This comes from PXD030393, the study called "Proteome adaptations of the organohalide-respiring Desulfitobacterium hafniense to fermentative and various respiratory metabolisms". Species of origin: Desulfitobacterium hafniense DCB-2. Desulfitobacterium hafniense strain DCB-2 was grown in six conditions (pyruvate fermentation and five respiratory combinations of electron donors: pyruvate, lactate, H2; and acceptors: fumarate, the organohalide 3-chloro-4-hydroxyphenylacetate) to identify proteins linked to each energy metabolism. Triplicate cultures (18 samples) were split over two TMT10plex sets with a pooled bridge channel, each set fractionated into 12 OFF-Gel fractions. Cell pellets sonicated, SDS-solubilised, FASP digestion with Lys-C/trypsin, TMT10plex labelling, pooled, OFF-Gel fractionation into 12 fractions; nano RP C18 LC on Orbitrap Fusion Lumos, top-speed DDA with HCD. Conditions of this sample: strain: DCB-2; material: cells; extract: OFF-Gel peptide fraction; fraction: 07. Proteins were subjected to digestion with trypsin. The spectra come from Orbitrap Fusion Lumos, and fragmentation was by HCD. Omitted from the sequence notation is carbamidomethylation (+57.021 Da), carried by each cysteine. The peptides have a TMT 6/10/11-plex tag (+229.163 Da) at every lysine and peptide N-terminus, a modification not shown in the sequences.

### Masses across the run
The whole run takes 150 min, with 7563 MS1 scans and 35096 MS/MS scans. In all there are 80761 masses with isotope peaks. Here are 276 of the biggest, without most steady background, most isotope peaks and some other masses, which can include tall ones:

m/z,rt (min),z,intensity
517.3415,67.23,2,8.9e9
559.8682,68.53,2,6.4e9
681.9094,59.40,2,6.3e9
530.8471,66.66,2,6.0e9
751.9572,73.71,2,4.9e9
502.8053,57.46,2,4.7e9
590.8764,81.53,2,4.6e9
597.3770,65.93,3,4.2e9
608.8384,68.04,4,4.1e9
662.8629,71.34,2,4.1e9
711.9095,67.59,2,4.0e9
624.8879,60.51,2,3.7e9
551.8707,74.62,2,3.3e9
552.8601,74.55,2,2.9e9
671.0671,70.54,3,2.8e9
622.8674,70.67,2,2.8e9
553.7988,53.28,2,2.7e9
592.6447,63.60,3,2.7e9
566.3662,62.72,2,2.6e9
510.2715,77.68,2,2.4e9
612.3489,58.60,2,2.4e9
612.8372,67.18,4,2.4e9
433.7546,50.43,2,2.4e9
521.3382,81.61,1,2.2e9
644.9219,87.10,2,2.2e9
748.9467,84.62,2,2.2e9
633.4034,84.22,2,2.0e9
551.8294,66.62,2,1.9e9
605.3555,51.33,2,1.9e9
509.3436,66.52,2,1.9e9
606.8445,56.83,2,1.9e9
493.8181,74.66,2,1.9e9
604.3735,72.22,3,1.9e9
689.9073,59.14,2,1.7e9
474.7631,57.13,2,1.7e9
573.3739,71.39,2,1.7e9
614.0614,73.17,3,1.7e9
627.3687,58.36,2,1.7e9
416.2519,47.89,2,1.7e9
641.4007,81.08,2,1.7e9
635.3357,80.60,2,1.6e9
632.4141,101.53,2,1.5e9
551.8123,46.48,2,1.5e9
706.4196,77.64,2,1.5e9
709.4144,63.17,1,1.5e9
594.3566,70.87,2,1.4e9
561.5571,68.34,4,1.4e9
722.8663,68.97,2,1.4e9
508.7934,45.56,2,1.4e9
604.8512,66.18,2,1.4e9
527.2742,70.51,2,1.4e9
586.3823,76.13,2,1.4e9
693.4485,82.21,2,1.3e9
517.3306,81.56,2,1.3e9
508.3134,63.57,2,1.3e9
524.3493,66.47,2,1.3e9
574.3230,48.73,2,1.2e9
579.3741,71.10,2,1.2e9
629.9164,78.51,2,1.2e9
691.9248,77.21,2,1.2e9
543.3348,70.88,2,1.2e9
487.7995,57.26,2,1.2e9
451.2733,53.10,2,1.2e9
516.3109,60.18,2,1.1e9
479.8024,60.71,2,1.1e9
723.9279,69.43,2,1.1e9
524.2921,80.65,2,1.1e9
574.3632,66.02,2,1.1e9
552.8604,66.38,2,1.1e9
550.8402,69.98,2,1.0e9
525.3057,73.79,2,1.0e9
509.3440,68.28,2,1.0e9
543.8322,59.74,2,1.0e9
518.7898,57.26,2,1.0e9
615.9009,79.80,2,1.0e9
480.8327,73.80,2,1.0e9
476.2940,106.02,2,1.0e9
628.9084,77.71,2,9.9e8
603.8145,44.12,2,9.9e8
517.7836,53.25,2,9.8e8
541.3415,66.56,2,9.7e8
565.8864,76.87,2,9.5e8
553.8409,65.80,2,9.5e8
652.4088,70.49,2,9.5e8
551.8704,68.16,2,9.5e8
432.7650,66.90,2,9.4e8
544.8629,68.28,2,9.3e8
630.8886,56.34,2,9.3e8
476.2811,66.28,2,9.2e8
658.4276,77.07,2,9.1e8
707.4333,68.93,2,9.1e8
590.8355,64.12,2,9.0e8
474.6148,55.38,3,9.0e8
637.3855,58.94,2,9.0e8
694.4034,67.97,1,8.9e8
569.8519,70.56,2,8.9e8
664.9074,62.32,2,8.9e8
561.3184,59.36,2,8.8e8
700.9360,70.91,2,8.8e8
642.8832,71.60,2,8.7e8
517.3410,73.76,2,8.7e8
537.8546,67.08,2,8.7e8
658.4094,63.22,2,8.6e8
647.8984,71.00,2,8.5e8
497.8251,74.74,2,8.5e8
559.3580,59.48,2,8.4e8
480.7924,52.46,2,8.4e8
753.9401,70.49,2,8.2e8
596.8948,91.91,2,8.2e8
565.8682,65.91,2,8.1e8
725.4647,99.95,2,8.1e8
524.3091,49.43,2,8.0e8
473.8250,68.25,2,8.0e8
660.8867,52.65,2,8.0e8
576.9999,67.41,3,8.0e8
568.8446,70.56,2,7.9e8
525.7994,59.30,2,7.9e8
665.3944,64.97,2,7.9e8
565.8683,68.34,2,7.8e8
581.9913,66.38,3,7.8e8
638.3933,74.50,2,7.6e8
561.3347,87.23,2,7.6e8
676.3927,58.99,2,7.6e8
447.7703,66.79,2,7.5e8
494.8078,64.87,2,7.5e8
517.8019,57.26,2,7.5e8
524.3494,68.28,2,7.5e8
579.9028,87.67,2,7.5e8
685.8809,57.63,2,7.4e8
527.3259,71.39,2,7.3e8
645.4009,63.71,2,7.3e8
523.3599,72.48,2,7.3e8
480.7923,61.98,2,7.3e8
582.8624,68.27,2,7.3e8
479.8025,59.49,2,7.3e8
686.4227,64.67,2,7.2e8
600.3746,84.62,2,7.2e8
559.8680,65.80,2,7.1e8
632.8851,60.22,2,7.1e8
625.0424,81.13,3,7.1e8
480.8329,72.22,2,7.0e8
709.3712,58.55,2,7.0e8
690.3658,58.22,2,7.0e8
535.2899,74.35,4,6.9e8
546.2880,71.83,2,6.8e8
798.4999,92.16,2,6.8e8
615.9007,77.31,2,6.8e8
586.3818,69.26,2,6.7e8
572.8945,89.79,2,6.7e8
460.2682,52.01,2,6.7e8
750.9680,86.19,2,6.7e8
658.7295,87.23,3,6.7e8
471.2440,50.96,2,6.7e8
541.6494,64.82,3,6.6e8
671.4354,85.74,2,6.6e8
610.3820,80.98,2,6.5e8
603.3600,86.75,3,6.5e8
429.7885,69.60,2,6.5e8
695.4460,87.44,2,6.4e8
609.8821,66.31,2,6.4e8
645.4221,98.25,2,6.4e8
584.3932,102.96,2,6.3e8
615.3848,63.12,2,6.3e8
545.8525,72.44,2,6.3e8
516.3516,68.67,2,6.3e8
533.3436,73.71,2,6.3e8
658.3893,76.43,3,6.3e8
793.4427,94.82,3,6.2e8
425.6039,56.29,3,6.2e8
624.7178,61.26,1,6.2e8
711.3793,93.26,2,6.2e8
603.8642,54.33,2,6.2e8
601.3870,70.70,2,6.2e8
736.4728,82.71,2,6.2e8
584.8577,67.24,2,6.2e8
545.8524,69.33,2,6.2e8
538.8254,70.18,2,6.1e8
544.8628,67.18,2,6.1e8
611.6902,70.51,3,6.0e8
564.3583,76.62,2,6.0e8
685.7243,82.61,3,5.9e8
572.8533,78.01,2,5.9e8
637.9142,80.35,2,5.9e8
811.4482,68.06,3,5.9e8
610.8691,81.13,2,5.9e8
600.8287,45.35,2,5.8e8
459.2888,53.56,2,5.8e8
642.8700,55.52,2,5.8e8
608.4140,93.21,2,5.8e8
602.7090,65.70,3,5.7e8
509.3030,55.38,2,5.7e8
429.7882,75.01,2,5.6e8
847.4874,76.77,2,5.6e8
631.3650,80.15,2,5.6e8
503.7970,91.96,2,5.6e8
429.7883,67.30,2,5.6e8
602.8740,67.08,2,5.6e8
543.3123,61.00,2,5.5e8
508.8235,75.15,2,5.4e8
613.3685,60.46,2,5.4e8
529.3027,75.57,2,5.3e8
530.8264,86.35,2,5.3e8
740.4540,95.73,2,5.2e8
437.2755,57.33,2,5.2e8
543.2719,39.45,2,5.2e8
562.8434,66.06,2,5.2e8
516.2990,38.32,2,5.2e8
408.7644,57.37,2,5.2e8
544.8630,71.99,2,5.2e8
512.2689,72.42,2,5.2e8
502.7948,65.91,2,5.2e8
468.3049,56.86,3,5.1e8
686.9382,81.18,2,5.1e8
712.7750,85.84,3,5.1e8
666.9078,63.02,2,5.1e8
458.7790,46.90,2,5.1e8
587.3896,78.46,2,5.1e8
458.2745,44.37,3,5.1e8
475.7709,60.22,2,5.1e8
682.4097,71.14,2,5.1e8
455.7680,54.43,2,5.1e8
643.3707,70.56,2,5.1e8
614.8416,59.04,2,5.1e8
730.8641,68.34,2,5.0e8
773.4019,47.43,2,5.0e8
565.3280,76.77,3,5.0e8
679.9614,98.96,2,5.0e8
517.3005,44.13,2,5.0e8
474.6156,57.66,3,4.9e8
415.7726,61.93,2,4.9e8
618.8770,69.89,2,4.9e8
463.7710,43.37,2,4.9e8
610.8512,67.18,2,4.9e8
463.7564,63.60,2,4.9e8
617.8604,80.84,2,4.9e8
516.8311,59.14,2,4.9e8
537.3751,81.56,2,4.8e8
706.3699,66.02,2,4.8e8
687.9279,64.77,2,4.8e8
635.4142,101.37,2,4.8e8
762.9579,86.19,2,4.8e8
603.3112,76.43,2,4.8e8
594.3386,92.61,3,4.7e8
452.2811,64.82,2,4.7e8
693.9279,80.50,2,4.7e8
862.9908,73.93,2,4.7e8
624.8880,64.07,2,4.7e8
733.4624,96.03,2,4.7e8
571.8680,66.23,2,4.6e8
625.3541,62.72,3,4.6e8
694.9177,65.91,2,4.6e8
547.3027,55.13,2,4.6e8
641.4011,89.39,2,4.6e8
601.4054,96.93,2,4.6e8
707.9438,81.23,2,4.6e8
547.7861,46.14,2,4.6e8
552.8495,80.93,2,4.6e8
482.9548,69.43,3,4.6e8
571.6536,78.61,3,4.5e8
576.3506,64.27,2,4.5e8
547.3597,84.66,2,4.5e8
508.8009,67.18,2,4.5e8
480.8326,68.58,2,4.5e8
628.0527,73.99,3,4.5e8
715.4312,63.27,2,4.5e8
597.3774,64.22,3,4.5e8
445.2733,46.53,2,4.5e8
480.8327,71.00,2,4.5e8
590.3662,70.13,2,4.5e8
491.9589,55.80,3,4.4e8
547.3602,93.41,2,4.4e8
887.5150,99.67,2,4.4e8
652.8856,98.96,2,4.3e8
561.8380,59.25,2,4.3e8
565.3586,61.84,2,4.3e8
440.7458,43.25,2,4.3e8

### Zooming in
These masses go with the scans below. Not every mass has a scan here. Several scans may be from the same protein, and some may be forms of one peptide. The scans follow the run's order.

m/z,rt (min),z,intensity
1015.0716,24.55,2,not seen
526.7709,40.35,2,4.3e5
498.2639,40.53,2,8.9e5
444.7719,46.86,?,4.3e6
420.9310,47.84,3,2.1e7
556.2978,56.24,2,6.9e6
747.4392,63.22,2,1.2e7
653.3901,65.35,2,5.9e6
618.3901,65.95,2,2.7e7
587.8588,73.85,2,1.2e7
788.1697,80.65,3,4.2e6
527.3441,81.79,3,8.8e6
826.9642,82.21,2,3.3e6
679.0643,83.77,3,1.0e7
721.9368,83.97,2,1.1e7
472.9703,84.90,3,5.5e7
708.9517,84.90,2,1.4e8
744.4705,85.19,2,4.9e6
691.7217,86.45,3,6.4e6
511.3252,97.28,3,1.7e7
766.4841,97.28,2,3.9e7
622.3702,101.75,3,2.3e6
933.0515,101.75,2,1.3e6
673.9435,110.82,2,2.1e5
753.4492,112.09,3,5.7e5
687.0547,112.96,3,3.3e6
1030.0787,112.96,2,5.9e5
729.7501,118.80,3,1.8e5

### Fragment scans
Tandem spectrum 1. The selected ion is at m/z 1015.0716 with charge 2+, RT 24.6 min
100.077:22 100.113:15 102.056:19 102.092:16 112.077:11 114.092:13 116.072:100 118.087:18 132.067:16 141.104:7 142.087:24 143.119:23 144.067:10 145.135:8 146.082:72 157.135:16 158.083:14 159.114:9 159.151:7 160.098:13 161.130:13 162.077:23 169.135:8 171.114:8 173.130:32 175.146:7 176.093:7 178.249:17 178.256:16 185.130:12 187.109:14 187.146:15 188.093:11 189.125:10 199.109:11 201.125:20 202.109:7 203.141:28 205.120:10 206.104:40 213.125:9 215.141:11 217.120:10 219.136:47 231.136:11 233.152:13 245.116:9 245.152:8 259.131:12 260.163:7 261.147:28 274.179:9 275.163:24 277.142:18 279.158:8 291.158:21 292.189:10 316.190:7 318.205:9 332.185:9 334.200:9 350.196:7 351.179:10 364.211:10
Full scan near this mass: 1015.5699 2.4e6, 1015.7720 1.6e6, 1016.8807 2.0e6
What it could be: unassigned

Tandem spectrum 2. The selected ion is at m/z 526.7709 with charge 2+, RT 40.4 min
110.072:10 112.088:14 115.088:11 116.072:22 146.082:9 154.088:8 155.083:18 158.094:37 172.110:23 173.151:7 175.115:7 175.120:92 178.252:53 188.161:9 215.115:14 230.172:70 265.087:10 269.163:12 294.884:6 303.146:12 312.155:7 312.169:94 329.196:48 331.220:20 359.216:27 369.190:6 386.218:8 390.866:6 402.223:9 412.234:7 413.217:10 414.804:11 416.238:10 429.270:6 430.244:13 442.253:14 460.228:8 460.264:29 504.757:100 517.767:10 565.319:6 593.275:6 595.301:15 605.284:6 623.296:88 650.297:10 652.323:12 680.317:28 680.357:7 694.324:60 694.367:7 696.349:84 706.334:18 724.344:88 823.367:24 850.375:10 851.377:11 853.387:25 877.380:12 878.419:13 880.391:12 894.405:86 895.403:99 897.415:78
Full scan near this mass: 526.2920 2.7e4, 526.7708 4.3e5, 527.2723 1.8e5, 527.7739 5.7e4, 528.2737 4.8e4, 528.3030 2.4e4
What it could be: {"ETM(+31.99)TPGR": 0.90}
Fragment ions: 312.169 (y(3)-NH3), 175.120 (y(1)), 724.344 (b(4)), 623.296 (b(3)), 696.349 (a(4)), 230.172 (whole tag), 694.324 (y(6)), 329.196 (y(3)), 158.094 (y(1)-NH3), 460.264 (b(2)), 359.216 (b(1)), 331.220 (a(1)), 155.083 (internal-PG), 706.334 (b(4)-H2O), 595.301 (a(3)), 215.115 (y(2)-NH3), 112.088 (Imm-R-NH3), 442.253 (b(2)-H2O), 430.244 (y(4)), 878.419 (b(6)), 413.217 (y(4)-NH3), 517.767 (prec-H2O 2+), 265.087 (internal-TM(+31.99)), 412.234 (y(4)-H2O), 593.275 (y(5)), 605.284 (b(3)-H2O)

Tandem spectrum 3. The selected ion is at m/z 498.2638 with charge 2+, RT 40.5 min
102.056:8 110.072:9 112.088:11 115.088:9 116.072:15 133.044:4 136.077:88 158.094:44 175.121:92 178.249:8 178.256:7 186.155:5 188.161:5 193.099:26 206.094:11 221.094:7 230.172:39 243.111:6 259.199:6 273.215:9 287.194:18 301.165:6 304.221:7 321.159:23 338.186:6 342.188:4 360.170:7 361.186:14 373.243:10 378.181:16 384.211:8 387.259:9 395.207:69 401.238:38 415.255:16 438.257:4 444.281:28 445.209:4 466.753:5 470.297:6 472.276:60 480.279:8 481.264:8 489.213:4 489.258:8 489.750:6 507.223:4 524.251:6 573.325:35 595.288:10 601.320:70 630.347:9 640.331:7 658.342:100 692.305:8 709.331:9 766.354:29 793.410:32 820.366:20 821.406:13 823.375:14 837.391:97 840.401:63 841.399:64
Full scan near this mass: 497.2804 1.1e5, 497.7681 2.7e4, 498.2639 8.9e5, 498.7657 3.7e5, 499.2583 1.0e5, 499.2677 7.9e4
What it could be: {"GNAEGYR": 0.99}
Fragment ions: 658.342 (b(5)), 175.121 (y(1)), 136.077 (Imm-Y), 601.320 (b(4)), 395.207 (y(3)), 472.276 (b(3)), 158.094 (y(1)-NH3), 230.172 (whole tag), 401.238 (b(2)), 573.325 (a(4)), 793.410 (a(6)), 444.281 (a(3)), 193.099 (internal-GY-CO), 321.159 (y(2)-NH3), 287.194 (b(1)), 378.181 (y(3)-NH3), 821.406 (b(6)), 112.088 (Imm-R-NH3), 595.288 (y(5)), 373.243 (a(2)), 709.331 (y(6)), 630.347 (a(5)), 489.258 (prec-H2O 2+), 102.056 (Imm-E), 384.211 (b(2)-NH3), 692.305 (y(6)-NH3), 640.331 (b(5)-H2O), 221.094 (internal-GY), 259.199 (a(1)), 338.186 (y(2)), 489.750 (prec-NH3 2+), 524.251 (y(4)), 507.223 (y(4)-NH3)

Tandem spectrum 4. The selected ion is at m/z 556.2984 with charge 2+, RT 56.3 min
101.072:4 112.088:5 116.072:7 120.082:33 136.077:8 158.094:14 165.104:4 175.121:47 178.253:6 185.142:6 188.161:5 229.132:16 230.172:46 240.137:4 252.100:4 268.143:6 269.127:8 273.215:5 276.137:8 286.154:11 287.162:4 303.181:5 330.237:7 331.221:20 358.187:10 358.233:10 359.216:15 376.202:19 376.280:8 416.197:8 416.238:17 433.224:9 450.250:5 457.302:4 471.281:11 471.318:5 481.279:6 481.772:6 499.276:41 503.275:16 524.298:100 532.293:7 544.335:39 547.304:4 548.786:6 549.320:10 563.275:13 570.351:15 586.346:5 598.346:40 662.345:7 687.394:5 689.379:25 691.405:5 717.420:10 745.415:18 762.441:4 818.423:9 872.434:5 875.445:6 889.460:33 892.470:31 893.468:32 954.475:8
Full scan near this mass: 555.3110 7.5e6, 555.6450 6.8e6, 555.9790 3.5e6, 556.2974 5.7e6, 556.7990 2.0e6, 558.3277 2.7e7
What it could be: {"EGM(+15.99)VFQR": 0.99}
Fragment ions: 524.298 (prec-CH4SO 2+), 175.121 (y(1)), 230.172 (whole tag), 499.276 (b(3)-CH4SO), 598.346 (b(4)-CH4SO), 120.082 (Imm-F), 689.379 (y(6)-CH4SO), 331.221 (a(1)), 745.415 (b(5)-CH4SO), 416.238 (b(2)), 359.216 (b(1)), 158.094 (y(1)-NH3), 563.275 (b(3)), 286.154 (y(2)-NH3), 549.320 (y(4)), 433.224 (y(3)-NH3), 532.293 (y(4)-NH3), 662.345 (b(4)), 112.088 (Imm-R-NH3), 450.250 (y(3)), 303.181 (y(2)), 101.072 (Imm-Q)

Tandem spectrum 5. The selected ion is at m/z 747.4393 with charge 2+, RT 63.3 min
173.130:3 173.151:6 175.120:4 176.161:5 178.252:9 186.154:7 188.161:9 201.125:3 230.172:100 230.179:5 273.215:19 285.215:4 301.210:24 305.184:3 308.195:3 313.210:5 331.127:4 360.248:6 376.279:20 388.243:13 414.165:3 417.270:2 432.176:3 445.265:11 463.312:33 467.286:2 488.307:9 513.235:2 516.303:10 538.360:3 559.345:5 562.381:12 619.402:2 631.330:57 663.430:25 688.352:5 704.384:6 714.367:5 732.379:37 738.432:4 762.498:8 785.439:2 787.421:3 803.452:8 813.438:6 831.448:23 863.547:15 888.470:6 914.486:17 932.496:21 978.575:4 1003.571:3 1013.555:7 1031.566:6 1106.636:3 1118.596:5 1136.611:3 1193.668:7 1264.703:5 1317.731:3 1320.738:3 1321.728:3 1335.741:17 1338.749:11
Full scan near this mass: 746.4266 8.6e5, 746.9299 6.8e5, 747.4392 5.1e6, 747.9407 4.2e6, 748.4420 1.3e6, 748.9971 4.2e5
What it could be: {"ASGADTVTVSK": 0.99}
Fragment ions: 230.172 (whole tag), 631.330 (b(5)), 732.379 (b(6)), 463.312 (y(2)), 663.430 (y(4)), 301.210 (b(1)), 831.448 (b(7)), 932.496 (b(8)), 376.279 (y(1)), 273.215 (a(1)), 914.486 (b(8)-H2O), 863.547 (y(6)), 388.243 (b(2)), 562.381 (y(3)), 445.265 (b(3)), 516.303 (b(4)), 488.307 (a(4)), 762.498 (y(5)), 803.452 (a(7)), 1013.555 (b(9)-H2O), 1193.668 (y(10)), 360.248 (a(2)), 1031.566 (b(9)), 813.438 (b(7)-H2O), 704.384 (a(6)), 1118.596 (b(10)), 714.367 (b(6)-H2O), 978.575 (y(7)), 738.432 (prec-H2O 2+), 331.127 (internal-SGAD), 1106.636 (y(9)), 201.125 (internal-TV), 173.130 (internal-TV-CO), 1003.571 (a(9)), 417.270 (a(3))

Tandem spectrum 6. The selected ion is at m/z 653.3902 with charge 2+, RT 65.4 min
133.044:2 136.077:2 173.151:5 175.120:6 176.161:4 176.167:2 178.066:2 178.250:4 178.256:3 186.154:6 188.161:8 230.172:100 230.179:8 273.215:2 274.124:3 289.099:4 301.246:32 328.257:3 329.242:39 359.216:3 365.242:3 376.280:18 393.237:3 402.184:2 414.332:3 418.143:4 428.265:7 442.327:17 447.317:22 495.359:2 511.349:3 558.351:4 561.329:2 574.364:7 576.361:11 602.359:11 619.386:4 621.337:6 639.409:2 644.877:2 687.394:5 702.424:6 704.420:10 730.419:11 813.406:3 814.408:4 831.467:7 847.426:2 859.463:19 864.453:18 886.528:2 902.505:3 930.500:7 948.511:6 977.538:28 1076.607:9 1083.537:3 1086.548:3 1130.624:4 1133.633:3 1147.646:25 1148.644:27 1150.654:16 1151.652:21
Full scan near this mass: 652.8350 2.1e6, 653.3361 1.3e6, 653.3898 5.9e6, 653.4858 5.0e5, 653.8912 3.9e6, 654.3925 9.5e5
What it could be: {"VLCQEAK": 0.99}
Fragment ions: 230.172 (whole tag), 329.242 (b(1)), 301.246 (a(1)), 977.538 (y(6)), 447.317 (y(2)), 859.463 (b(5)), 376.280 (y(1)), 864.453 (y(5)), 442.327 (b(2)), 602.359 (b(3)), 576.361 (y(3)), 730.419 (b(4)), 704.420 (y(4)), 930.500 (b(6)), 574.364 (a(3)), 831.467 (a(5)), 702.424 (a(4)), 687.394 (y(4)-NH3), 418.143 (internal-CQE), 558.351 (y(3)-H2O), 289.099 (internal-CQ), 274.124 (internal-LC), 414.332 (a(2)), 902.505 (a(6)), 402.184 (internal-LCQ), 133.044 (Imm-C(cam)), 847.426 (y(5)-NH3), 644.877 (prec-NH3 2+)

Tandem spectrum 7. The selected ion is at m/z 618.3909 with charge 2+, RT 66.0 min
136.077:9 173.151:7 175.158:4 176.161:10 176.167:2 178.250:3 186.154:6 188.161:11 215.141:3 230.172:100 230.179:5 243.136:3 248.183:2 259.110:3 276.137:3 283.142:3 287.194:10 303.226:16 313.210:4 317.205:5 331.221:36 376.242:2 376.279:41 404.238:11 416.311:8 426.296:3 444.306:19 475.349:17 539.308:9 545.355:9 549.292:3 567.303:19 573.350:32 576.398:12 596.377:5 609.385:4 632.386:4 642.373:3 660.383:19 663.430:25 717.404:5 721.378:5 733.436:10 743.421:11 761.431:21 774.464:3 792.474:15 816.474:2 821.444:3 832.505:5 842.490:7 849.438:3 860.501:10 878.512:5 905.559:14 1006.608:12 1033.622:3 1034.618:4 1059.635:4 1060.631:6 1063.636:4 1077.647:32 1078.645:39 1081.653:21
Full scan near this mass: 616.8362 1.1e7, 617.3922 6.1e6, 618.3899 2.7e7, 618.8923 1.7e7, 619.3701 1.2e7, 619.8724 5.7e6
What it could be: {"TLESTVK": 0.99}
Fragment ions: 230.172 (whole tag), 376.279 (y(1)), 331.221 (b(1)), 573.350 (b(3)), 663.430 (y(4)), 761.431 (b(5)), 660.383 (b(4)), 444.306 (b(2)), 475.349 (y(2)), 303.226 (a(1)), 792.474 (y(5)), 905.559 (y(6)), 576.398 (y(3)), 743.421 (b(5)-H2O), 860.501 (b(6)), 733.436 (a(5)), 545.355 (a(3)), 416.311 (a(2)), 842.490 (b(6)-H2O), 832.505 (a(6)), 632.386 (a(4)), 609.385 (prec-H2O 2+), 774.464 (y(5)-H2O), 243.136 (internal-LE), 642.373 (b(4)-H2O), 215.141 (internal-LE-CO), 426.296 (b(2)-H2O)

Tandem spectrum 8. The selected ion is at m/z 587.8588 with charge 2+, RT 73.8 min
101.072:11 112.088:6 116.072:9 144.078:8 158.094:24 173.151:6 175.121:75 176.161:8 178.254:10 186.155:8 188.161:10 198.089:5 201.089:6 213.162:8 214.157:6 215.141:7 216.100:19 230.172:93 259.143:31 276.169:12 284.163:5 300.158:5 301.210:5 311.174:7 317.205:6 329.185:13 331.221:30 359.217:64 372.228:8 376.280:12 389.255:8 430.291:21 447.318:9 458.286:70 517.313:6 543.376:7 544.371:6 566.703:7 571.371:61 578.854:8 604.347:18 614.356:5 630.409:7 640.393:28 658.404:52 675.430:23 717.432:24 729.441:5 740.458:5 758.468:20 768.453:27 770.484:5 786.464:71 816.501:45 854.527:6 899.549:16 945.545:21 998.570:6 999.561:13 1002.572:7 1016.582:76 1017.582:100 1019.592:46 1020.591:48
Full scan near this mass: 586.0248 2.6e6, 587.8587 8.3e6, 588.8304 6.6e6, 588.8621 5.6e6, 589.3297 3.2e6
What it could be: {"EVLSQITR": 0.99}
Fragment ions: 230.172 (whole tag), 175.121 (y(1)), 786.464 (b(5)), 458.286 (b(2)), 359.217 (b(1)), 571.371 (b(3)), 658.404 (b(4)), 816.501 (y(7)), 259.143 (y(2)-NH3), 331.221 (a(1)), 640.393 (b(4)-H2O), 768.453 (b(5)-H2O), 158.094 (y(1)-NH3), 717.432 (y(6)), 430.291 (a(2)), 758.468 (a(5)), 216.100 (internal-SQ), 604.347 (y(5)), 899.549 (b(6)), 329.185 (internal-LSQ), 276.169 (y(2)), 101.072 (Imm-Q), 372.228 (y(3)-NH3), 389.255 (y(3)), 213.162 (internal-VL), 578.854 (prec-H2O 2+), 215.141 (internal-IT), 311.174 (internal-LSQ-H2O), 543.376 (a(3)), 630.409 (a(4)), 112.088 (Imm-R-NH3), 517.313 (y(4)), 198.089 (internal-SQ-H2O)

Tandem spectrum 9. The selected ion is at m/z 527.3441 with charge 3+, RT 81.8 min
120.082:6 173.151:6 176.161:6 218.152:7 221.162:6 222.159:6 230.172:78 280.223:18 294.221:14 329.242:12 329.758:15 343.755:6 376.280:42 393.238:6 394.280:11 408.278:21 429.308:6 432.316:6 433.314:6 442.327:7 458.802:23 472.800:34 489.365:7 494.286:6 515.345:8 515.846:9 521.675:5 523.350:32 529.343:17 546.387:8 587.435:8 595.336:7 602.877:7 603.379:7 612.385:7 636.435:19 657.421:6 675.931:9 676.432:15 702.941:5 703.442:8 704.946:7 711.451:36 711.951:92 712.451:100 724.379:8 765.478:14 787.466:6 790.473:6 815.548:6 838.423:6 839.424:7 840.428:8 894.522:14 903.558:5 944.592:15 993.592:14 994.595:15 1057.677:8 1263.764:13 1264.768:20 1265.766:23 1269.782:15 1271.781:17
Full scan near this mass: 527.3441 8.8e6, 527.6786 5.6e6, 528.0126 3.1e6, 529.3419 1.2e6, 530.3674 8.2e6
What it could be: {"KVEELFK": 0.99}
Fragment ions: 230.172 (whole tag), 376.280 (y(1)), 472.800 (b(4) 2+), 523.350 (y(2)), 408.278 (b(3) 2+), 636.435 (y(3)), 529.343 (b(5) 2+), 944.592 (b(4)), 994.595 (y(6) isotope), 894.522 (y(5)), 765.478 (y(4)), 993.592 (y(6)), 294.221 (b(1) 2+), 1057.677 (b(5)), 587.435 (b(1)), 603.379 (b(6) 2+ isotope), 602.877 (b(6) 2+), 815.548 (b(3)), 120.082 (Imm-F), 343.755 (b(2) 2+)

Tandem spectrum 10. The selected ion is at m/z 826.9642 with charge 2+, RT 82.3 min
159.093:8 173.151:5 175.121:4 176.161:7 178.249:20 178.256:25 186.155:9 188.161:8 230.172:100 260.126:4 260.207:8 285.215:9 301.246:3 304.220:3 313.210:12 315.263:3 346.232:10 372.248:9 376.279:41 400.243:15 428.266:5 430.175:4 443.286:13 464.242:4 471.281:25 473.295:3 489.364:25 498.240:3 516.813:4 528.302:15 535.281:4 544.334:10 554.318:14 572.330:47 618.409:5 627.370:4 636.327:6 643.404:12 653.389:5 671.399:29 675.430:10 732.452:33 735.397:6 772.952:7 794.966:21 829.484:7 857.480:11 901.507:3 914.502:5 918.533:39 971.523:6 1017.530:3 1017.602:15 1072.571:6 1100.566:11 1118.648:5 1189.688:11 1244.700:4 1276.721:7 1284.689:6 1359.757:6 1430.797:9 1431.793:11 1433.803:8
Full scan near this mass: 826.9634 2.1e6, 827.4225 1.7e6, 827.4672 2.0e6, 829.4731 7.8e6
What it could be: {"M(+15.99)SATVWGGEIK": 0.99}
Fragment ions: 230.172 (whole tag), 572.330 (b(4)-CH4SO), 376.279 (y(1)), 918.533 (y(6)), 732.452 (y(5)), 671.399 (b(5)-CH4SO), 471.281 (b(3)-CH4SO), 489.364 (y(2)), 794.966 (prec-CH4SO 2+), 1017.602 (y(7)), 400.243 (b(2)-CH4SO), 857.480 (b(6)-CH4SO), 1189.688 (y(9)), 1100.566 (b(9)-CH4SO), 675.430 (y(4)), 159.093 (Imm-W), 1276.721 (y(10)), 971.523 (b(8)-CH4SO), 636.327 (b(4)), 735.397 (b(5)), 914.502 (b(7)-CH4SO), 618.409 (y(3)), 1118.648 (y(8)), 430.175 (internal-WGGE), 260.126 (internal-SAT), 464.242 (b(2)), 535.281 (b(3)), 901.507 (y(6)-NH3)

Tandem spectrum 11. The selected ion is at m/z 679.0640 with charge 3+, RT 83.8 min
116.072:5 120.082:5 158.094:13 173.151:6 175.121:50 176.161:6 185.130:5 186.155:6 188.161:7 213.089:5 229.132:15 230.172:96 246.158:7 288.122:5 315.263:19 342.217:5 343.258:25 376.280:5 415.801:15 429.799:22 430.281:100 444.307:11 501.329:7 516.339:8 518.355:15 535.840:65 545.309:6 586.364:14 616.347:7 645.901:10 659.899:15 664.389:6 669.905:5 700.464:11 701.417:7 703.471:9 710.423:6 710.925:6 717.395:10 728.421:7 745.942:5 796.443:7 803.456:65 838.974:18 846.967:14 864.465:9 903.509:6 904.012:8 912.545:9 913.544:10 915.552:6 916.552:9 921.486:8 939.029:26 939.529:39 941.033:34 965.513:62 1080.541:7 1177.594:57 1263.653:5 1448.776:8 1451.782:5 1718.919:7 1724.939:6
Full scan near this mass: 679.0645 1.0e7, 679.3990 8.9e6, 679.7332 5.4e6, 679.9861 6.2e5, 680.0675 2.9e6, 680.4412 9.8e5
What it could be: {"LTGKPDTFTADALAR": 0.99}
Fragment ions: 430.281 (y(4)), 230.172 (whole tag), 535.840 (b(6) 2+), 803.456 (b(11) 2+), 965.513 (y(9)), 1177.594 (y(11)), 175.121 (y(1)), 343.258 (b(1)), 429.799 (b(4) 2+), 315.263 (a(1)), 838.974 (b(12) 2+), 229.132 (y(2)-NH3), 659.899 (b(8) 2+), 586.364 (b(7) 2+), 846.967 (y(14) 2+), 158.094 (y(1)-NH3), 444.307 (b(2)), 717.395 (y(7)), 864.465 (y(8)), 516.339 (internal-TGK), 246.158 (y(2)), 796.443 (y(13) 2+), 701.417 (b(9)-H2O 2+), 501.329 (b(3)), 1080.541 (y(10)), 616.347 (y(6)), 710.925 (b(9) 2+ isotope), 545.309 (y(5)), 710.423 (b(9) 2+), 120.082 (Imm-F), 213.089 (internal-PD), 185.130 (internal-AL), 288.122 (internal-TAD), 342.217 (y(3)-NH3), 745.942 (b(10) 2+)

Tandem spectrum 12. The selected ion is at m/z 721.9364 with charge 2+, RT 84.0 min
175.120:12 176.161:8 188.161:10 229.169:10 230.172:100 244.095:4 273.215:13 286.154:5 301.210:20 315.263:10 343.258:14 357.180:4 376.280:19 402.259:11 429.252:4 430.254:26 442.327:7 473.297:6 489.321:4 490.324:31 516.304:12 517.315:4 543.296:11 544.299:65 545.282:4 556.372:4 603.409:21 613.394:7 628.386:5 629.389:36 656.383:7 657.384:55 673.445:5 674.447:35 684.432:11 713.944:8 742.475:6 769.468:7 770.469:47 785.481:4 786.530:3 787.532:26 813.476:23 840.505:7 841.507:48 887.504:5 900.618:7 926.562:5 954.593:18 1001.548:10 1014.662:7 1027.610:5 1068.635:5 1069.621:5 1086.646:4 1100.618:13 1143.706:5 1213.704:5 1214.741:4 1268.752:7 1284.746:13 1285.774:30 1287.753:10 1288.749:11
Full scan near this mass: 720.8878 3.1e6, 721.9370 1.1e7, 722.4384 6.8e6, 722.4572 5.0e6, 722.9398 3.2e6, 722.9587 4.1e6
What it could be: {"LVNGAEITLQR": 0.90}
Fragment ions: 230.172 (whole tag), 813.476 (b(6)), 343.258 (b(1)), 1100.618 (y(10)), 175.120 (y(1)), 684.432 (b(5)), 315.263 (a(1)), 1001.548 (y(9)), 1268.752 (b(10)), 613.394 (b(4)), 442.327 (b(2)), 1027.610 (b(8)), 926.562 (b(7)), 887.504 (y(8)), 286.154 (y(2)-NH3), 785.481 (a(6)), 556.372 (b(3)), 517.315 (y(4))
Looks chimeric with: AENIIAINK, charge 2, m/z 722.46; its peaks: 376.280 (y(1)), 430.254 (b(2)), 490.324 (y(2)), 544.299 (b(3)), 603.409 (y(3)), 657.384 (b(4)), 674.447 (y(4)), 770.469 (b(5)), 787.532 (y(5)), 841.507 (b(6)), 900.618 (y(6)), 954.593 (b(7)), 1014.662 (y(7)), 1068.635 (b(8)), 1143.706 (y(8))

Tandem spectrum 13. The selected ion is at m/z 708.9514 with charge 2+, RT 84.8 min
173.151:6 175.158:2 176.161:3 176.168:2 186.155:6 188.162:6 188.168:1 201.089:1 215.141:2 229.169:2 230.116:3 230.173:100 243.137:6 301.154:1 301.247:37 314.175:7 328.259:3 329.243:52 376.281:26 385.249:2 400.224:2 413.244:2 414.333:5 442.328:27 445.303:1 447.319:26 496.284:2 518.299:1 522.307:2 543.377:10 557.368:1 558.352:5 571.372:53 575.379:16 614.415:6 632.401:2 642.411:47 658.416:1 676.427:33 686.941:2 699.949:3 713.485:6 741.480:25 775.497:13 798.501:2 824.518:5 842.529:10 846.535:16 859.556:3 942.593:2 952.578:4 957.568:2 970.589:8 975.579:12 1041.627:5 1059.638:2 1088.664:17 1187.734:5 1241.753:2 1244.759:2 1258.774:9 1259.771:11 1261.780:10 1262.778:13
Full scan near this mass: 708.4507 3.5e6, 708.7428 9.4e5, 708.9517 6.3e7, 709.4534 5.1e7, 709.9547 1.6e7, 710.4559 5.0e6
What it could be: {"VLEAVTQAK": 0.99}
Fragment ions: 230.173 (whole tag), 571.372 (b(3)), 329.243 (b(1)), 642.411 (b(4)), 301.247 (a(1)), 676.427 (y(4)), 442.328 (b(2)), 376.281 (y(1)), 447.319 (y(2)), 741.480 (b(5)), 1088.664 (y(8)), 575.379 (y(3)), 846.535 (y(6)), 775.497 (y(5)), 975.579 (y(7)), 842.529 (b(6)), 543.377 (a(3)), 970.589 (b(7)), 314.175 (internal-LEA), 614.415 (a(4)), 243.137 (internal-LE), 713.485 (a(5)), 558.352 (y(3)-NH3), 414.333 (a(2)), 1041.627 (b(8)), 824.518 (b(6)-H2O), 952.578 (b(7)-H2O), 230.116 (internal-TQ), 699.949 (prec-H2O 2+), 413.244 (internal-LEAV), 957.568 (y(7)-H2O), 400.224 (internal-AVTQ), 942.593 (a(7)), 215.141 (internal-LE-CO), 557.368 (y(3)-H2O), 201.089 (internal-EA), 301.154 (internal-TQA), 658.416 (y(4)-H2O)

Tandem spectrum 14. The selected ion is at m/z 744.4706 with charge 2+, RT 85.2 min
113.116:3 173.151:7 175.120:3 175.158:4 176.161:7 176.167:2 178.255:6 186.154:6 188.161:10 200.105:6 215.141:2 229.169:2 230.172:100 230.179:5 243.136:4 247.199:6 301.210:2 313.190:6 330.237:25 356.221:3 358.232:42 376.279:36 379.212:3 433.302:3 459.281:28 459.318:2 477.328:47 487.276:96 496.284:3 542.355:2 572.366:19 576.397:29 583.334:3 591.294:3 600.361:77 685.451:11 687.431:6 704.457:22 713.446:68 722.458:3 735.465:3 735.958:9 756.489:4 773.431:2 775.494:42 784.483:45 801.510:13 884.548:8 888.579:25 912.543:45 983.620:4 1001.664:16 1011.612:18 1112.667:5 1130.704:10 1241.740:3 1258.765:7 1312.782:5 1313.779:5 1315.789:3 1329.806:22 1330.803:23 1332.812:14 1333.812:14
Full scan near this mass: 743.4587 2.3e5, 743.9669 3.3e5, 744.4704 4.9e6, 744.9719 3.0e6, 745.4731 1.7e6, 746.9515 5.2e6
What it could be: {"QELLAQVTK": 0.99}
Fragment ions: 230.172 (whole tag), 487.276 (b(2)), 600.361 (b(3)), 713.446 (b(4)), 477.328 (y(2)), 784.483 (b(5)), 912.543 (b(6)), 358.232 (b(1)), 775.494 (y(5)), 376.279 (y(1)), 576.397 (y(3)), 459.281 (a(2)), 330.237 (a(1)), 888.579 (y(6)), 704.457 (y(4)), 572.366 (a(3)), 1011.612 (b(7)), 1001.664 (y(7)), 685.451 (a(4)), 1130.704 (y(8)), 735.958 (prec-NH3 2+), 884.548 (a(6)), 687.431 (y(4)-NH3), 200.105 (internal-AQ), 313.190 (internal-LAQ), 1112.667 (b(8)), 243.136 (internal-EL), 756.489 (a(5)), 983.620 (a(7)), 735.465 (prec-H2O 2+), 583.334 (b(3)-NH3), 356.221 (internal-ELL), 459.318 (y(2)-H2O), 215.141 (internal-EL-CO)

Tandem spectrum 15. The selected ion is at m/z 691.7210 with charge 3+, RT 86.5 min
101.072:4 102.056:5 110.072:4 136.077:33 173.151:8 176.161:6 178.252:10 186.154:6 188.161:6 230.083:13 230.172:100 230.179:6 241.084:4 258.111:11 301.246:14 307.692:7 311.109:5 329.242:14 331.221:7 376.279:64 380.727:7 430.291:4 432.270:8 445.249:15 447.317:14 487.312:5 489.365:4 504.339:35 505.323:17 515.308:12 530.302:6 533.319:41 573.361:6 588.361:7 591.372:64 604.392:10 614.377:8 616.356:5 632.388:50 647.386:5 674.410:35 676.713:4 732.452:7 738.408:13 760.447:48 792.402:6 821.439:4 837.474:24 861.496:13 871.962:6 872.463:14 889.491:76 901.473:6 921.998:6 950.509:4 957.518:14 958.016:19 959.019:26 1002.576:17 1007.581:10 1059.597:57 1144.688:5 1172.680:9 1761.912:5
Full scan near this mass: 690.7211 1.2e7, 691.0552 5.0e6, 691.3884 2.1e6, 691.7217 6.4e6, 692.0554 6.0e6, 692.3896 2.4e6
What it could be: {"TTTVQELGLYM(+15.99)SGAK": 0.99}
Fragment ions: 230.172 (whole tag), 889.491 (b(6)), 591.372 (y(4)), 376.279 (y(1)), 1059.597 (b(8)), 632.388 (b(4)), 760.447 (b(5)), 533.319 (b(3)), 674.410 (y(5)-CH4SO), 504.339 (y(3)), 136.077 (Imm-Y), 837.474 (y(6)-CH4SO), 1002.576 (b(7)), 505.323 (a(3)), 447.317 (y(2)), 872.463 (b(6)-NH3), 861.496 (a(6)), 738.408 (y(5)), 515.308 (b(3)-H2O), 258.111 (internal-QE), 604.392 (a(4)), 1007.581 (y(8)-CH4SO), 1172.680 (b(9)), 432.270 (b(2)), 614.377 (b(4)-H2O), 331.221 (b(1)), 732.452 (a(5)), 573.361 (y(4)-H2O), 901.473 (y(6)), 311.109 (internal-YM(+15.99)), 102.056 (Imm-E), 1144.688 (a(9)), 487.312 (y(3)-NH3), 430.291 (y(2)-NH3), 101.072 (Imm-Q)

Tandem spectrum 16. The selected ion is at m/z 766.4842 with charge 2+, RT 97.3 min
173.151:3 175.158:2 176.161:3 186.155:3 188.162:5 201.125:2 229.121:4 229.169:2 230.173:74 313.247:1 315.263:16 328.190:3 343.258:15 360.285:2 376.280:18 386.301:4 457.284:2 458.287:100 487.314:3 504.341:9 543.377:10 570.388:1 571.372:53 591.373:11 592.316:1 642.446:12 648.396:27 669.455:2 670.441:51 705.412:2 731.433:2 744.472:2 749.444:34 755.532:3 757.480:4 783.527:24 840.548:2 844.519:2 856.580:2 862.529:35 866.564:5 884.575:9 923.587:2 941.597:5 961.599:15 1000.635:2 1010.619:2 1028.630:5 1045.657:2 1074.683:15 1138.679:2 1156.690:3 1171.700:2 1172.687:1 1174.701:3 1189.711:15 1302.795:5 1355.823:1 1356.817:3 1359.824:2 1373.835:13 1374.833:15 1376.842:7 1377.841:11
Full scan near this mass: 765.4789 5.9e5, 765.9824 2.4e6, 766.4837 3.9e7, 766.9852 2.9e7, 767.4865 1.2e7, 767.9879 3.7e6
What it could be: {"IDLVLTGSQK": 0.99}
Fragment ions: 458.287 (b(2)), 230.173 (whole tag), 571.372 (b(3)), 670.441 (b(4)), 862.529 (y(6)), 749.444 (y(5)), 648.396 (y(4)), 783.527 (b(5)), 376.280 (y(1)), 315.263 (a(1)), 961.599 (y(7)), 1074.683 (y(8)), 1189.711 (y(9)), 343.258 (b(1)), 642.446 (a(4)), 591.373 (y(3)), 543.377 (a(3)), 504.341 (y(2)), 884.575 (b(6)), 941.597 (b(7)), 866.564 (b(6)-H2O), 1028.630 (b(8)), 757.480 (prec-H2O 2+), 229.121 (internal-DL), 755.532 (a(5)), 328.190 (internal-DLV), 1156.690 (b(9)), 487.314 (y(2)-NH3), 844.519 (y(6)-H2O), 731.433 (y(5)-H2O), 1000.635 (a(8)), 201.125 (internal-DL-CO), 923.587 (b(7)-H2O), 1010.619 (b(8)-H2O), 856.580 (a(6)), 1171.700 (y(9)-H2O), 1138.679 (b(9)-H2O), 1172.687 (y(9)-NH3)

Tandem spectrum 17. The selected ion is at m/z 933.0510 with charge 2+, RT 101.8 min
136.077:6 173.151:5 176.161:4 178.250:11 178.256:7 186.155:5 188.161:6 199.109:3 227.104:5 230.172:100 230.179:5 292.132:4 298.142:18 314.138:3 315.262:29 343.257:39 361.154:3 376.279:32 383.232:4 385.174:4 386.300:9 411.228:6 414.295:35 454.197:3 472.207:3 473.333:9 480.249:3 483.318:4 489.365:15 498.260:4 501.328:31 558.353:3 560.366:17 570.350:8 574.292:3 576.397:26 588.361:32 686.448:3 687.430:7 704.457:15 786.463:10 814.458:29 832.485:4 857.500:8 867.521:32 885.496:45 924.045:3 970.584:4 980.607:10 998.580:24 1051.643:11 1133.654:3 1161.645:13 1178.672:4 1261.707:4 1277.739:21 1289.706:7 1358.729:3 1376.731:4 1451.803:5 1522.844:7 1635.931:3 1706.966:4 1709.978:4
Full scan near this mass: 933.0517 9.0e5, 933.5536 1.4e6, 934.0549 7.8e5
What it could be: {"LASSPEAIYQSLK": 0.99}
Fragment ions: 230.172 (whole tag), 885.496 (b(7)), 343.257 (b(1)), 414.295 (b(2)), 376.279 (y(1)), 588.361 (b(4)), 867.521 (y(5)), 501.328 (b(3)), 315.262 (a(1)), 814.458 (b(6)), 576.397 (y(3)), 998.580 (b(8)), 1277.739 (y(9)), 298.142 (internal-PEA), 560.366 (a(4)), 489.365 (y(2)), 704.457 (y(4)), 1161.645 (b(9)), 1051.643 (y(7)), 786.463 (a(6)), 980.607 (y(6)), 386.300 (a(2)), 473.333 (a(3)), 570.350 (b(4)-H2O), 857.500 (a(7)), 1289.706 (b(10)), 1522.844 (y(12)), 687.430 (y(4)-NH3), 411.228 (internal-PEAI), 136.077 (Imm-Y), 1451.803 (y(11)), 227.104 (internal-PE), 292.132 (internal-YQ), 483.318 (b(3)-H2O), 970.584 (a(8)), 1376.731 (b(11)), 385.174 (internal-SPEA), 1261.707 (a(10)), 924.045 (prec-H2O 2+), 1358.729 (b(11)-H2O), 199.109 (internal-PE-CO), 314.138 (internal-SPE), 1133.654 (a(9)), 686.448 (y(4)-H2O), 574.292 (internal-PEAIY)

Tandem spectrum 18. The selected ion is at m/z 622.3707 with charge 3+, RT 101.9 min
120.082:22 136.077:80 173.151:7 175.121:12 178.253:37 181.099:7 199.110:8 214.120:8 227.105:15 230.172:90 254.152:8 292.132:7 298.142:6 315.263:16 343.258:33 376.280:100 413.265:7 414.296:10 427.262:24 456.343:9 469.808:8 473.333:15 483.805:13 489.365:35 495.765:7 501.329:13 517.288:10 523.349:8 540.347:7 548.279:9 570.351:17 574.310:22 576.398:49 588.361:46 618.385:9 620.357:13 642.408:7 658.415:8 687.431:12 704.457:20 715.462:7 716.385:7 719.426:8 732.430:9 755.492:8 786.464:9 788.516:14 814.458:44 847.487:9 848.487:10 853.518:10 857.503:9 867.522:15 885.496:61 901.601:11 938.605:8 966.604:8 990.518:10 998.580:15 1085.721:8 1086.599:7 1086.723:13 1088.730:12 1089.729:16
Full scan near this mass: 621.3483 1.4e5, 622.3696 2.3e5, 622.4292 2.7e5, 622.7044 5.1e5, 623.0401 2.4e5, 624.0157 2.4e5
Same neutral mass as scan 17, at another charge and at about the same time. Recurring here: that scan's b(6), b(7), b(8), y(1), y(2), y(3), y(4) and y(5).
What it could be: {"LASSPEAIYQSLK": 0.99}
Fragment ions: 376.280 (y(1)), 230.172 (whole tag), 136.077 (Imm-Y), 885.496 (b(7)), 576.398 (y(3)), 588.361 (b(4)), 814.458 (b(6)), 489.365 (y(2)), 343.258 (b(1)), 704.457 (y(4)), 570.351 (b(4)-H2O), 315.263 (a(1)), 867.522 (y(5)), 227.105 (internal-PE), 473.333 (a(3)), 998.580 (b(8)), 501.329 (b(3)), 687.431 (y(4)-NH3), 414.296 (b(2)), 786.464 (a(6)), 857.503 (a(7)), 199.110 (internal-PE-CO), 292.132 (internal-YQ), 298.142 (internal-PEA)

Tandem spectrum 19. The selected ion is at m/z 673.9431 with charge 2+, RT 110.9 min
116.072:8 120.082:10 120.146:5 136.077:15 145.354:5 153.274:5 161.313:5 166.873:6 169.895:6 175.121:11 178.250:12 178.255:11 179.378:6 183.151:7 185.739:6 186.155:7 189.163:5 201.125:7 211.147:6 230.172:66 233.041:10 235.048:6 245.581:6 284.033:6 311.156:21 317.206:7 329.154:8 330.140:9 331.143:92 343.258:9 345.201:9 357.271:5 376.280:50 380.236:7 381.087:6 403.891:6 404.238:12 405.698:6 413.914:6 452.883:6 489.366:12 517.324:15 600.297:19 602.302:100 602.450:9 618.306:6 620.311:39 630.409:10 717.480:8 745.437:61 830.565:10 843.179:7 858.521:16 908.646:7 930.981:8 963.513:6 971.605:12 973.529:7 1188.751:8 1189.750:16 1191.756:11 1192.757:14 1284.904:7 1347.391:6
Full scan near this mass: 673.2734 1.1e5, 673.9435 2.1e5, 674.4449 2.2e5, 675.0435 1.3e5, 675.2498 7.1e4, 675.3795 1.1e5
What it could be: {"SSLLDLIK": 0.99}
Fragment ions: 230.172 (whole tag), 745.437 (b(5)), 376.280 (y(1)), 858.521 (b(6)), 517.324 (b(3)), 404.238 (b(2)), 489.366 (y(2)), 971.605 (b(7)), 830.565 (y(5)), 630.409 (b(4)), 602.450 (y(3)), 717.480 (y(4)), 317.206 (b(1))

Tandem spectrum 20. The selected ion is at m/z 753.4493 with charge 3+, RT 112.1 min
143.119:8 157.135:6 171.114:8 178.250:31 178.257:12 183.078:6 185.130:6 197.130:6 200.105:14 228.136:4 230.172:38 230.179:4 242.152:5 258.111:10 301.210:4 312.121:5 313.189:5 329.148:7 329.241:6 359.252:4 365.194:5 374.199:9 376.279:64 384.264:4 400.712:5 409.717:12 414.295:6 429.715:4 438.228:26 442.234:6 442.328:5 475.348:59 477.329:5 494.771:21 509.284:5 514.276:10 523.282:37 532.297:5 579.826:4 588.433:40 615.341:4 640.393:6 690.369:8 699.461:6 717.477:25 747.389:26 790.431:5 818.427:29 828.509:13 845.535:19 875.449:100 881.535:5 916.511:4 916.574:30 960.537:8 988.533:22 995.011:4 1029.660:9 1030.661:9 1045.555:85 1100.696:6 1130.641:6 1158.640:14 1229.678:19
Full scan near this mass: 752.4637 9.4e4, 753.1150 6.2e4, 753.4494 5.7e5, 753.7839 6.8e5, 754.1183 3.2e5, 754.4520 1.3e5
What it could be: {"STNTGGAGLGLAIAQEIVK": 0.99}
Fragment ions: 875.449 (b(8)), 1045.555 (b(10)), 376.279 (y(1)), 475.348 (y(2)), 588.433 (y(3)), 230.172 (whole tag), 916.574 (y(6)), 818.427 (b(7)), 747.389 (b(6)), 717.477 (y(4)), 988.533 (b(9)), 1229.678 (b(12)), 845.535 (y(5)), 1158.640 (b(11)), 200.105 (internal-AQ), 828.509 (y(5)-NH3), 258.111 (internal-QE), 1030.661 (y(7) isotope), 1029.660 (y(7)), 960.537 (a(9)), 143.119 (internal-GL-CO), 690.369 (b(5)), 171.114 (internal-GL), 329.148 (internal-AQE), 185.130 (internal-LA), 157.135 (internal-LA-CO), 1130.641 (a(11)), 699.461 (y(4)-H2O), 1100.696 (y(8)), 442.234 (internal-IAQE), 532.297 (b(3)), 242.152 (internal-AGL), 313.189 (internal-IAQ), 790.431 (a(7)), 228.136 (internal-GLG), 359.252 (y(1)-NH3)

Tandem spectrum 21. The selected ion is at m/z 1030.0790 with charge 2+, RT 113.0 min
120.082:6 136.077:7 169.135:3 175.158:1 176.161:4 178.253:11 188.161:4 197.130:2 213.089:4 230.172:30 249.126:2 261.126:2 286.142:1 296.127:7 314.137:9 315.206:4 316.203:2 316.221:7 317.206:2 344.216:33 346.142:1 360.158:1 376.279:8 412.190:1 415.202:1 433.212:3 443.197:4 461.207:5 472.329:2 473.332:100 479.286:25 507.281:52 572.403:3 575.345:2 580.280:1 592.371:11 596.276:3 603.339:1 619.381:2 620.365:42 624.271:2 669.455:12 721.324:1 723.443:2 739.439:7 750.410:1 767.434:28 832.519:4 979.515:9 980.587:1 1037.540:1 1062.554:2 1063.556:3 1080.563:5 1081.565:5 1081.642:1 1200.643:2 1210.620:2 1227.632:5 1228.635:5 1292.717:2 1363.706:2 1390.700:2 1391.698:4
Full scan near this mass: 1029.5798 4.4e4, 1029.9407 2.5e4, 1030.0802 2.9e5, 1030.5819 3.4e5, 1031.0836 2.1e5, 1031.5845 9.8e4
What it could be: {"NYIFPDTFYPVPK": 0.99}
Fragment ions: 473.332 (y(2)), 507.281 (b(2)), 620.365 (b(3)), 344.216 (b(1)), 230.172 (whole tag), 767.434 (b(4)), 479.286 (a(2)), 669.455 (y(4)), 592.371 (a(3)), 314.137 (internal-PDT), 979.515 (b(6)), 376.279 (y(1)), 296.127 (internal-PDT-H2O), 136.077 (Imm-Y), 316.221 (a(1)), 739.439 (a(4)), 120.082 (Imm-F), 1081.565 (b(7) isotope), 1080.563 (b(7)), 1228.635 (b(8) isotope), 461.207 (internal-FPDT), 1227.632 (b(8)), 213.089 (internal-PD), 832.519 (y(5)), 169.135 (internal-PV-CO), 572.403 (y(3)), 624.271 (internal-PDTFY), 1062.554 (b(7)-H2O), 249.126 (internal-TF), 1292.717 (y(9)), 1390.700 (b(9)), 261.126 (internal-YP), 197.130 (internal-PV), 360.158 (internal-FPD), 412.190 (internal-TFY), 721.324 (internal-PDTFYP), 750.410 (b(4)-NH3), 603.339 (b(3)-NH3)

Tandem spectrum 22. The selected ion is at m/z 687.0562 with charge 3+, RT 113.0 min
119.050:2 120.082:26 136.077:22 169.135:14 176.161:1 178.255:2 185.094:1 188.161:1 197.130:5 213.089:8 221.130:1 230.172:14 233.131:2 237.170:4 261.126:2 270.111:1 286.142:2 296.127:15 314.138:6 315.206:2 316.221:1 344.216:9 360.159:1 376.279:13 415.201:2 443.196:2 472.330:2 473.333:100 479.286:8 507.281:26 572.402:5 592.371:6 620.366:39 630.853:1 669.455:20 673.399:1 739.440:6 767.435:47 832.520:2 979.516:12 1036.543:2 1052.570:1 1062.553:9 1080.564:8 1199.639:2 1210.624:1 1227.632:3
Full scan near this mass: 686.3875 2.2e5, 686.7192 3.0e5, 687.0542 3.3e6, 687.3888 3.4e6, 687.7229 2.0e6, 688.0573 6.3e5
The same neutral mass as scan 21, at another charge and at about the same time. Recurring here: that scan's b(6), b(7), b(8), y(1), y(2), y(3), y(4) and y(5).
What it could be: {"NYIFPDTFYPVPK": 0.99}
Fragment ions: 473.333 (y(2)), 767.435 (b(4)), 620.366 (b(3)), 507.281 (b(2)), 120.082 (Imm-F), 136.077 (Imm-Y), 669.455 (y(4)), 296.127 (internal-PDT-H2O), 169.135 (internal-PV-CO), 230.172 (whole tag), 376.279 (y(1)), 979.516 (b(6)), 344.216 (b(1)), 1062.553 (b(7)-H2O), 1080.564 (b(7)), 213.089 (internal-PD), 479.286 (a(2)), 314.138 (internal-PDT), 592.371 (a(3)), 739.440 (a(4)), 572.402 (y(3)), 197.130 (internal-PV), 237.170 (y(2) 2+), 1227.632 (b(8)), 261.126 (internal-YP), 1199.639 (a(8)), 233.131 (internal-YP-CO), 832.520 (y(5)), 360.159 (internal-FPD), 185.094 (internal-PD-CO), 316.221 (a(1)), 1052.570 (a(7))

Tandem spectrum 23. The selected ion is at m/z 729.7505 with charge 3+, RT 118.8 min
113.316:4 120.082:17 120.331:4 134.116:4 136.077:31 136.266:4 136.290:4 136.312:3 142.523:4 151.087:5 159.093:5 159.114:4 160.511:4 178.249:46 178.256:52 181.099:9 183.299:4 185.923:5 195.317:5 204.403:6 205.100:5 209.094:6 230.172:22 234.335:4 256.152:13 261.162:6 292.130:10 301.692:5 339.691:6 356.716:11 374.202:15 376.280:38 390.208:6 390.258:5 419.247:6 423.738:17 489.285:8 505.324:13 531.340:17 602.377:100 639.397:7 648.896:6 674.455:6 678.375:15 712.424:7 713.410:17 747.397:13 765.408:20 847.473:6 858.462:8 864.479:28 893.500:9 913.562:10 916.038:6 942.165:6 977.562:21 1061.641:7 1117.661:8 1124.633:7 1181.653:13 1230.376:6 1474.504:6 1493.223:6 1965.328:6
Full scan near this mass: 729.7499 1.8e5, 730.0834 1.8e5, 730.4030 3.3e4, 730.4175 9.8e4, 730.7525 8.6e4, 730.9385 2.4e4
What it could be: {"STLM(+15.99)SVLFGLYQPEK": 0.99}
Fragment ions: 602.377 (y(3)), 376.280 (y(1)), 136.077 (Imm-Y), 864.479 (b(6)), 230.172 (whole tag), 977.562 (b(7)), 765.408 (b(5)), 713.410 (y(4)-NH3), 120.082 (Imm-F), 531.340 (b(3)), 678.375 (b(4)), 505.324 (y(2)), 1181.653 (b(9)), 747.397 (b(5)-H2O), 356.716 (y(4)-H2O 2+), 913.562 (b(7)-CH4SO), 292.130 (internal-YQ), 893.500 (y(5)), 1117.661 (b(9)-CH4SO), 1124.633 (b(8)), 712.424 (y(4)-H2O), 261.162 (internal-LF), 301.692 (y(3) 2+), 390.258 (a(2)), 205.100 (internal-FG)

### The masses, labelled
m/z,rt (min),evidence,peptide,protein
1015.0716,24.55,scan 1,no label,-
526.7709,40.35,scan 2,ETM(+31.99)TPGR,ABC transporter related (B8FSS8)
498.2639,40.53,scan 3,GNAEGYR,Carbamoyltransferase (B8FQW6)
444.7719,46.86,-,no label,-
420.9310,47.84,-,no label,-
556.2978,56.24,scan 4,EGM(+15.99)VFQR,Helicase domain protein (B8FV56)
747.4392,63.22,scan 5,ASGADTVTVSK,Helicase domain protein (B8FV56)
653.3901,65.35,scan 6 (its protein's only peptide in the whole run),VLCQEAK,GCN5-related N-acetyltransferase (B8FZY4) (rests on one peptide)
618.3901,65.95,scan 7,TLESTVK,Nuclease SbcCD subunit C (B8FW38)
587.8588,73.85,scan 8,EVLSQITR,Nuclease SbcCD subunit C (B8FW38)
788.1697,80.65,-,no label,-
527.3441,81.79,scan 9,KVEELFK,Helicase domain protein (B8FV56)
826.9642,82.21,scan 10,M(+15.99)SATVWGGEIK,Helicase domain protein (B8FV56)
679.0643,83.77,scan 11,LTGKPDTFTADALAR,Helicase domain protein (B8FV56)
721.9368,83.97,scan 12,LVNGAEITLQR,Helicase domain protein (B8FV56)
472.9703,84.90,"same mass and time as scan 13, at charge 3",VLEAVTQAK,"Proton-translocating NADH-quinone oxidoreductase, chain M (B8FRJ8)"
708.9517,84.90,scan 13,VLEAVTQAK,"Proton-translocating NADH-quinone oxidoreductase, chain M (B8FRJ8)"
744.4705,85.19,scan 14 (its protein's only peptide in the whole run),QELLAQVTK,"Ribonuclease, Rne/Rng family (B8FUS4) (rests on one peptide)"
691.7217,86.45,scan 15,TTTVQELGLYM(+15.99)SGAK,ABC transporter related (B8FSS8)
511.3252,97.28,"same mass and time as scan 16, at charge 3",IDLVLTGSQK,Alanine--glyoxylate transaminase (B8G0A9)
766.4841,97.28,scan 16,IDLVLTGSQK,Alanine--glyoxylate transaminase (B8G0A9)
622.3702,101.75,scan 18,LASSPEAIYQSLK,Helicase domain protein (B8FV56)
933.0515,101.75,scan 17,LASSPEAIYQSLK,Helicase domain protein (B8FV56)
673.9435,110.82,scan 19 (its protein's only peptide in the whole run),SSLLDLIK,Phage protein (B8FNV0) (rests on one peptide)
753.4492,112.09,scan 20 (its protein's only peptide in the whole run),STNTGGAGLGLAIAQEIVK,histidine kinase (B8FPP8) (rests on one peptide)
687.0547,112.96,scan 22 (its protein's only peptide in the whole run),NYIFPDTFYPVPK,"Transcriptional regulator, Crp/Fnr family (B8FVW5) (rests on one peptide)"
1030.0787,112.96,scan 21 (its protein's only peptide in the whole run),NYIFPDTFYPVPK,"Transcriptional regulator, Crp/Fnr family (B8FVW5) (rests on one peptide)"
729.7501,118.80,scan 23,STLM(+15.99)SVLFGLYQPEK,ABC transporter related (B8FSS8)

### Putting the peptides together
- Scans 2, 15 and 23: 3 peptides of ABC transporter related (Dhaf_2258, B8FSS8). These scans cover residues 45-59, 249-255 and 490-504 of its 514 residues.
- Scans 4, 5, 9, 10, 11, 12, 17 and 18: 7 peptides of Helicase domain protein (Dhaf_0637, B8FV56). These scans cover residues 235-245, 380-392, 542-548, 614-620, 1022-1036, 1095-1105 and 1157-1167 of its 1168 residues.
- Scans 7 and 8: 2 peptides of Nuclease SbcCD subunit C (Dhaf_0760, B8FW38). These scans cover residues 629-635 and 828-835 of its 1165 residues.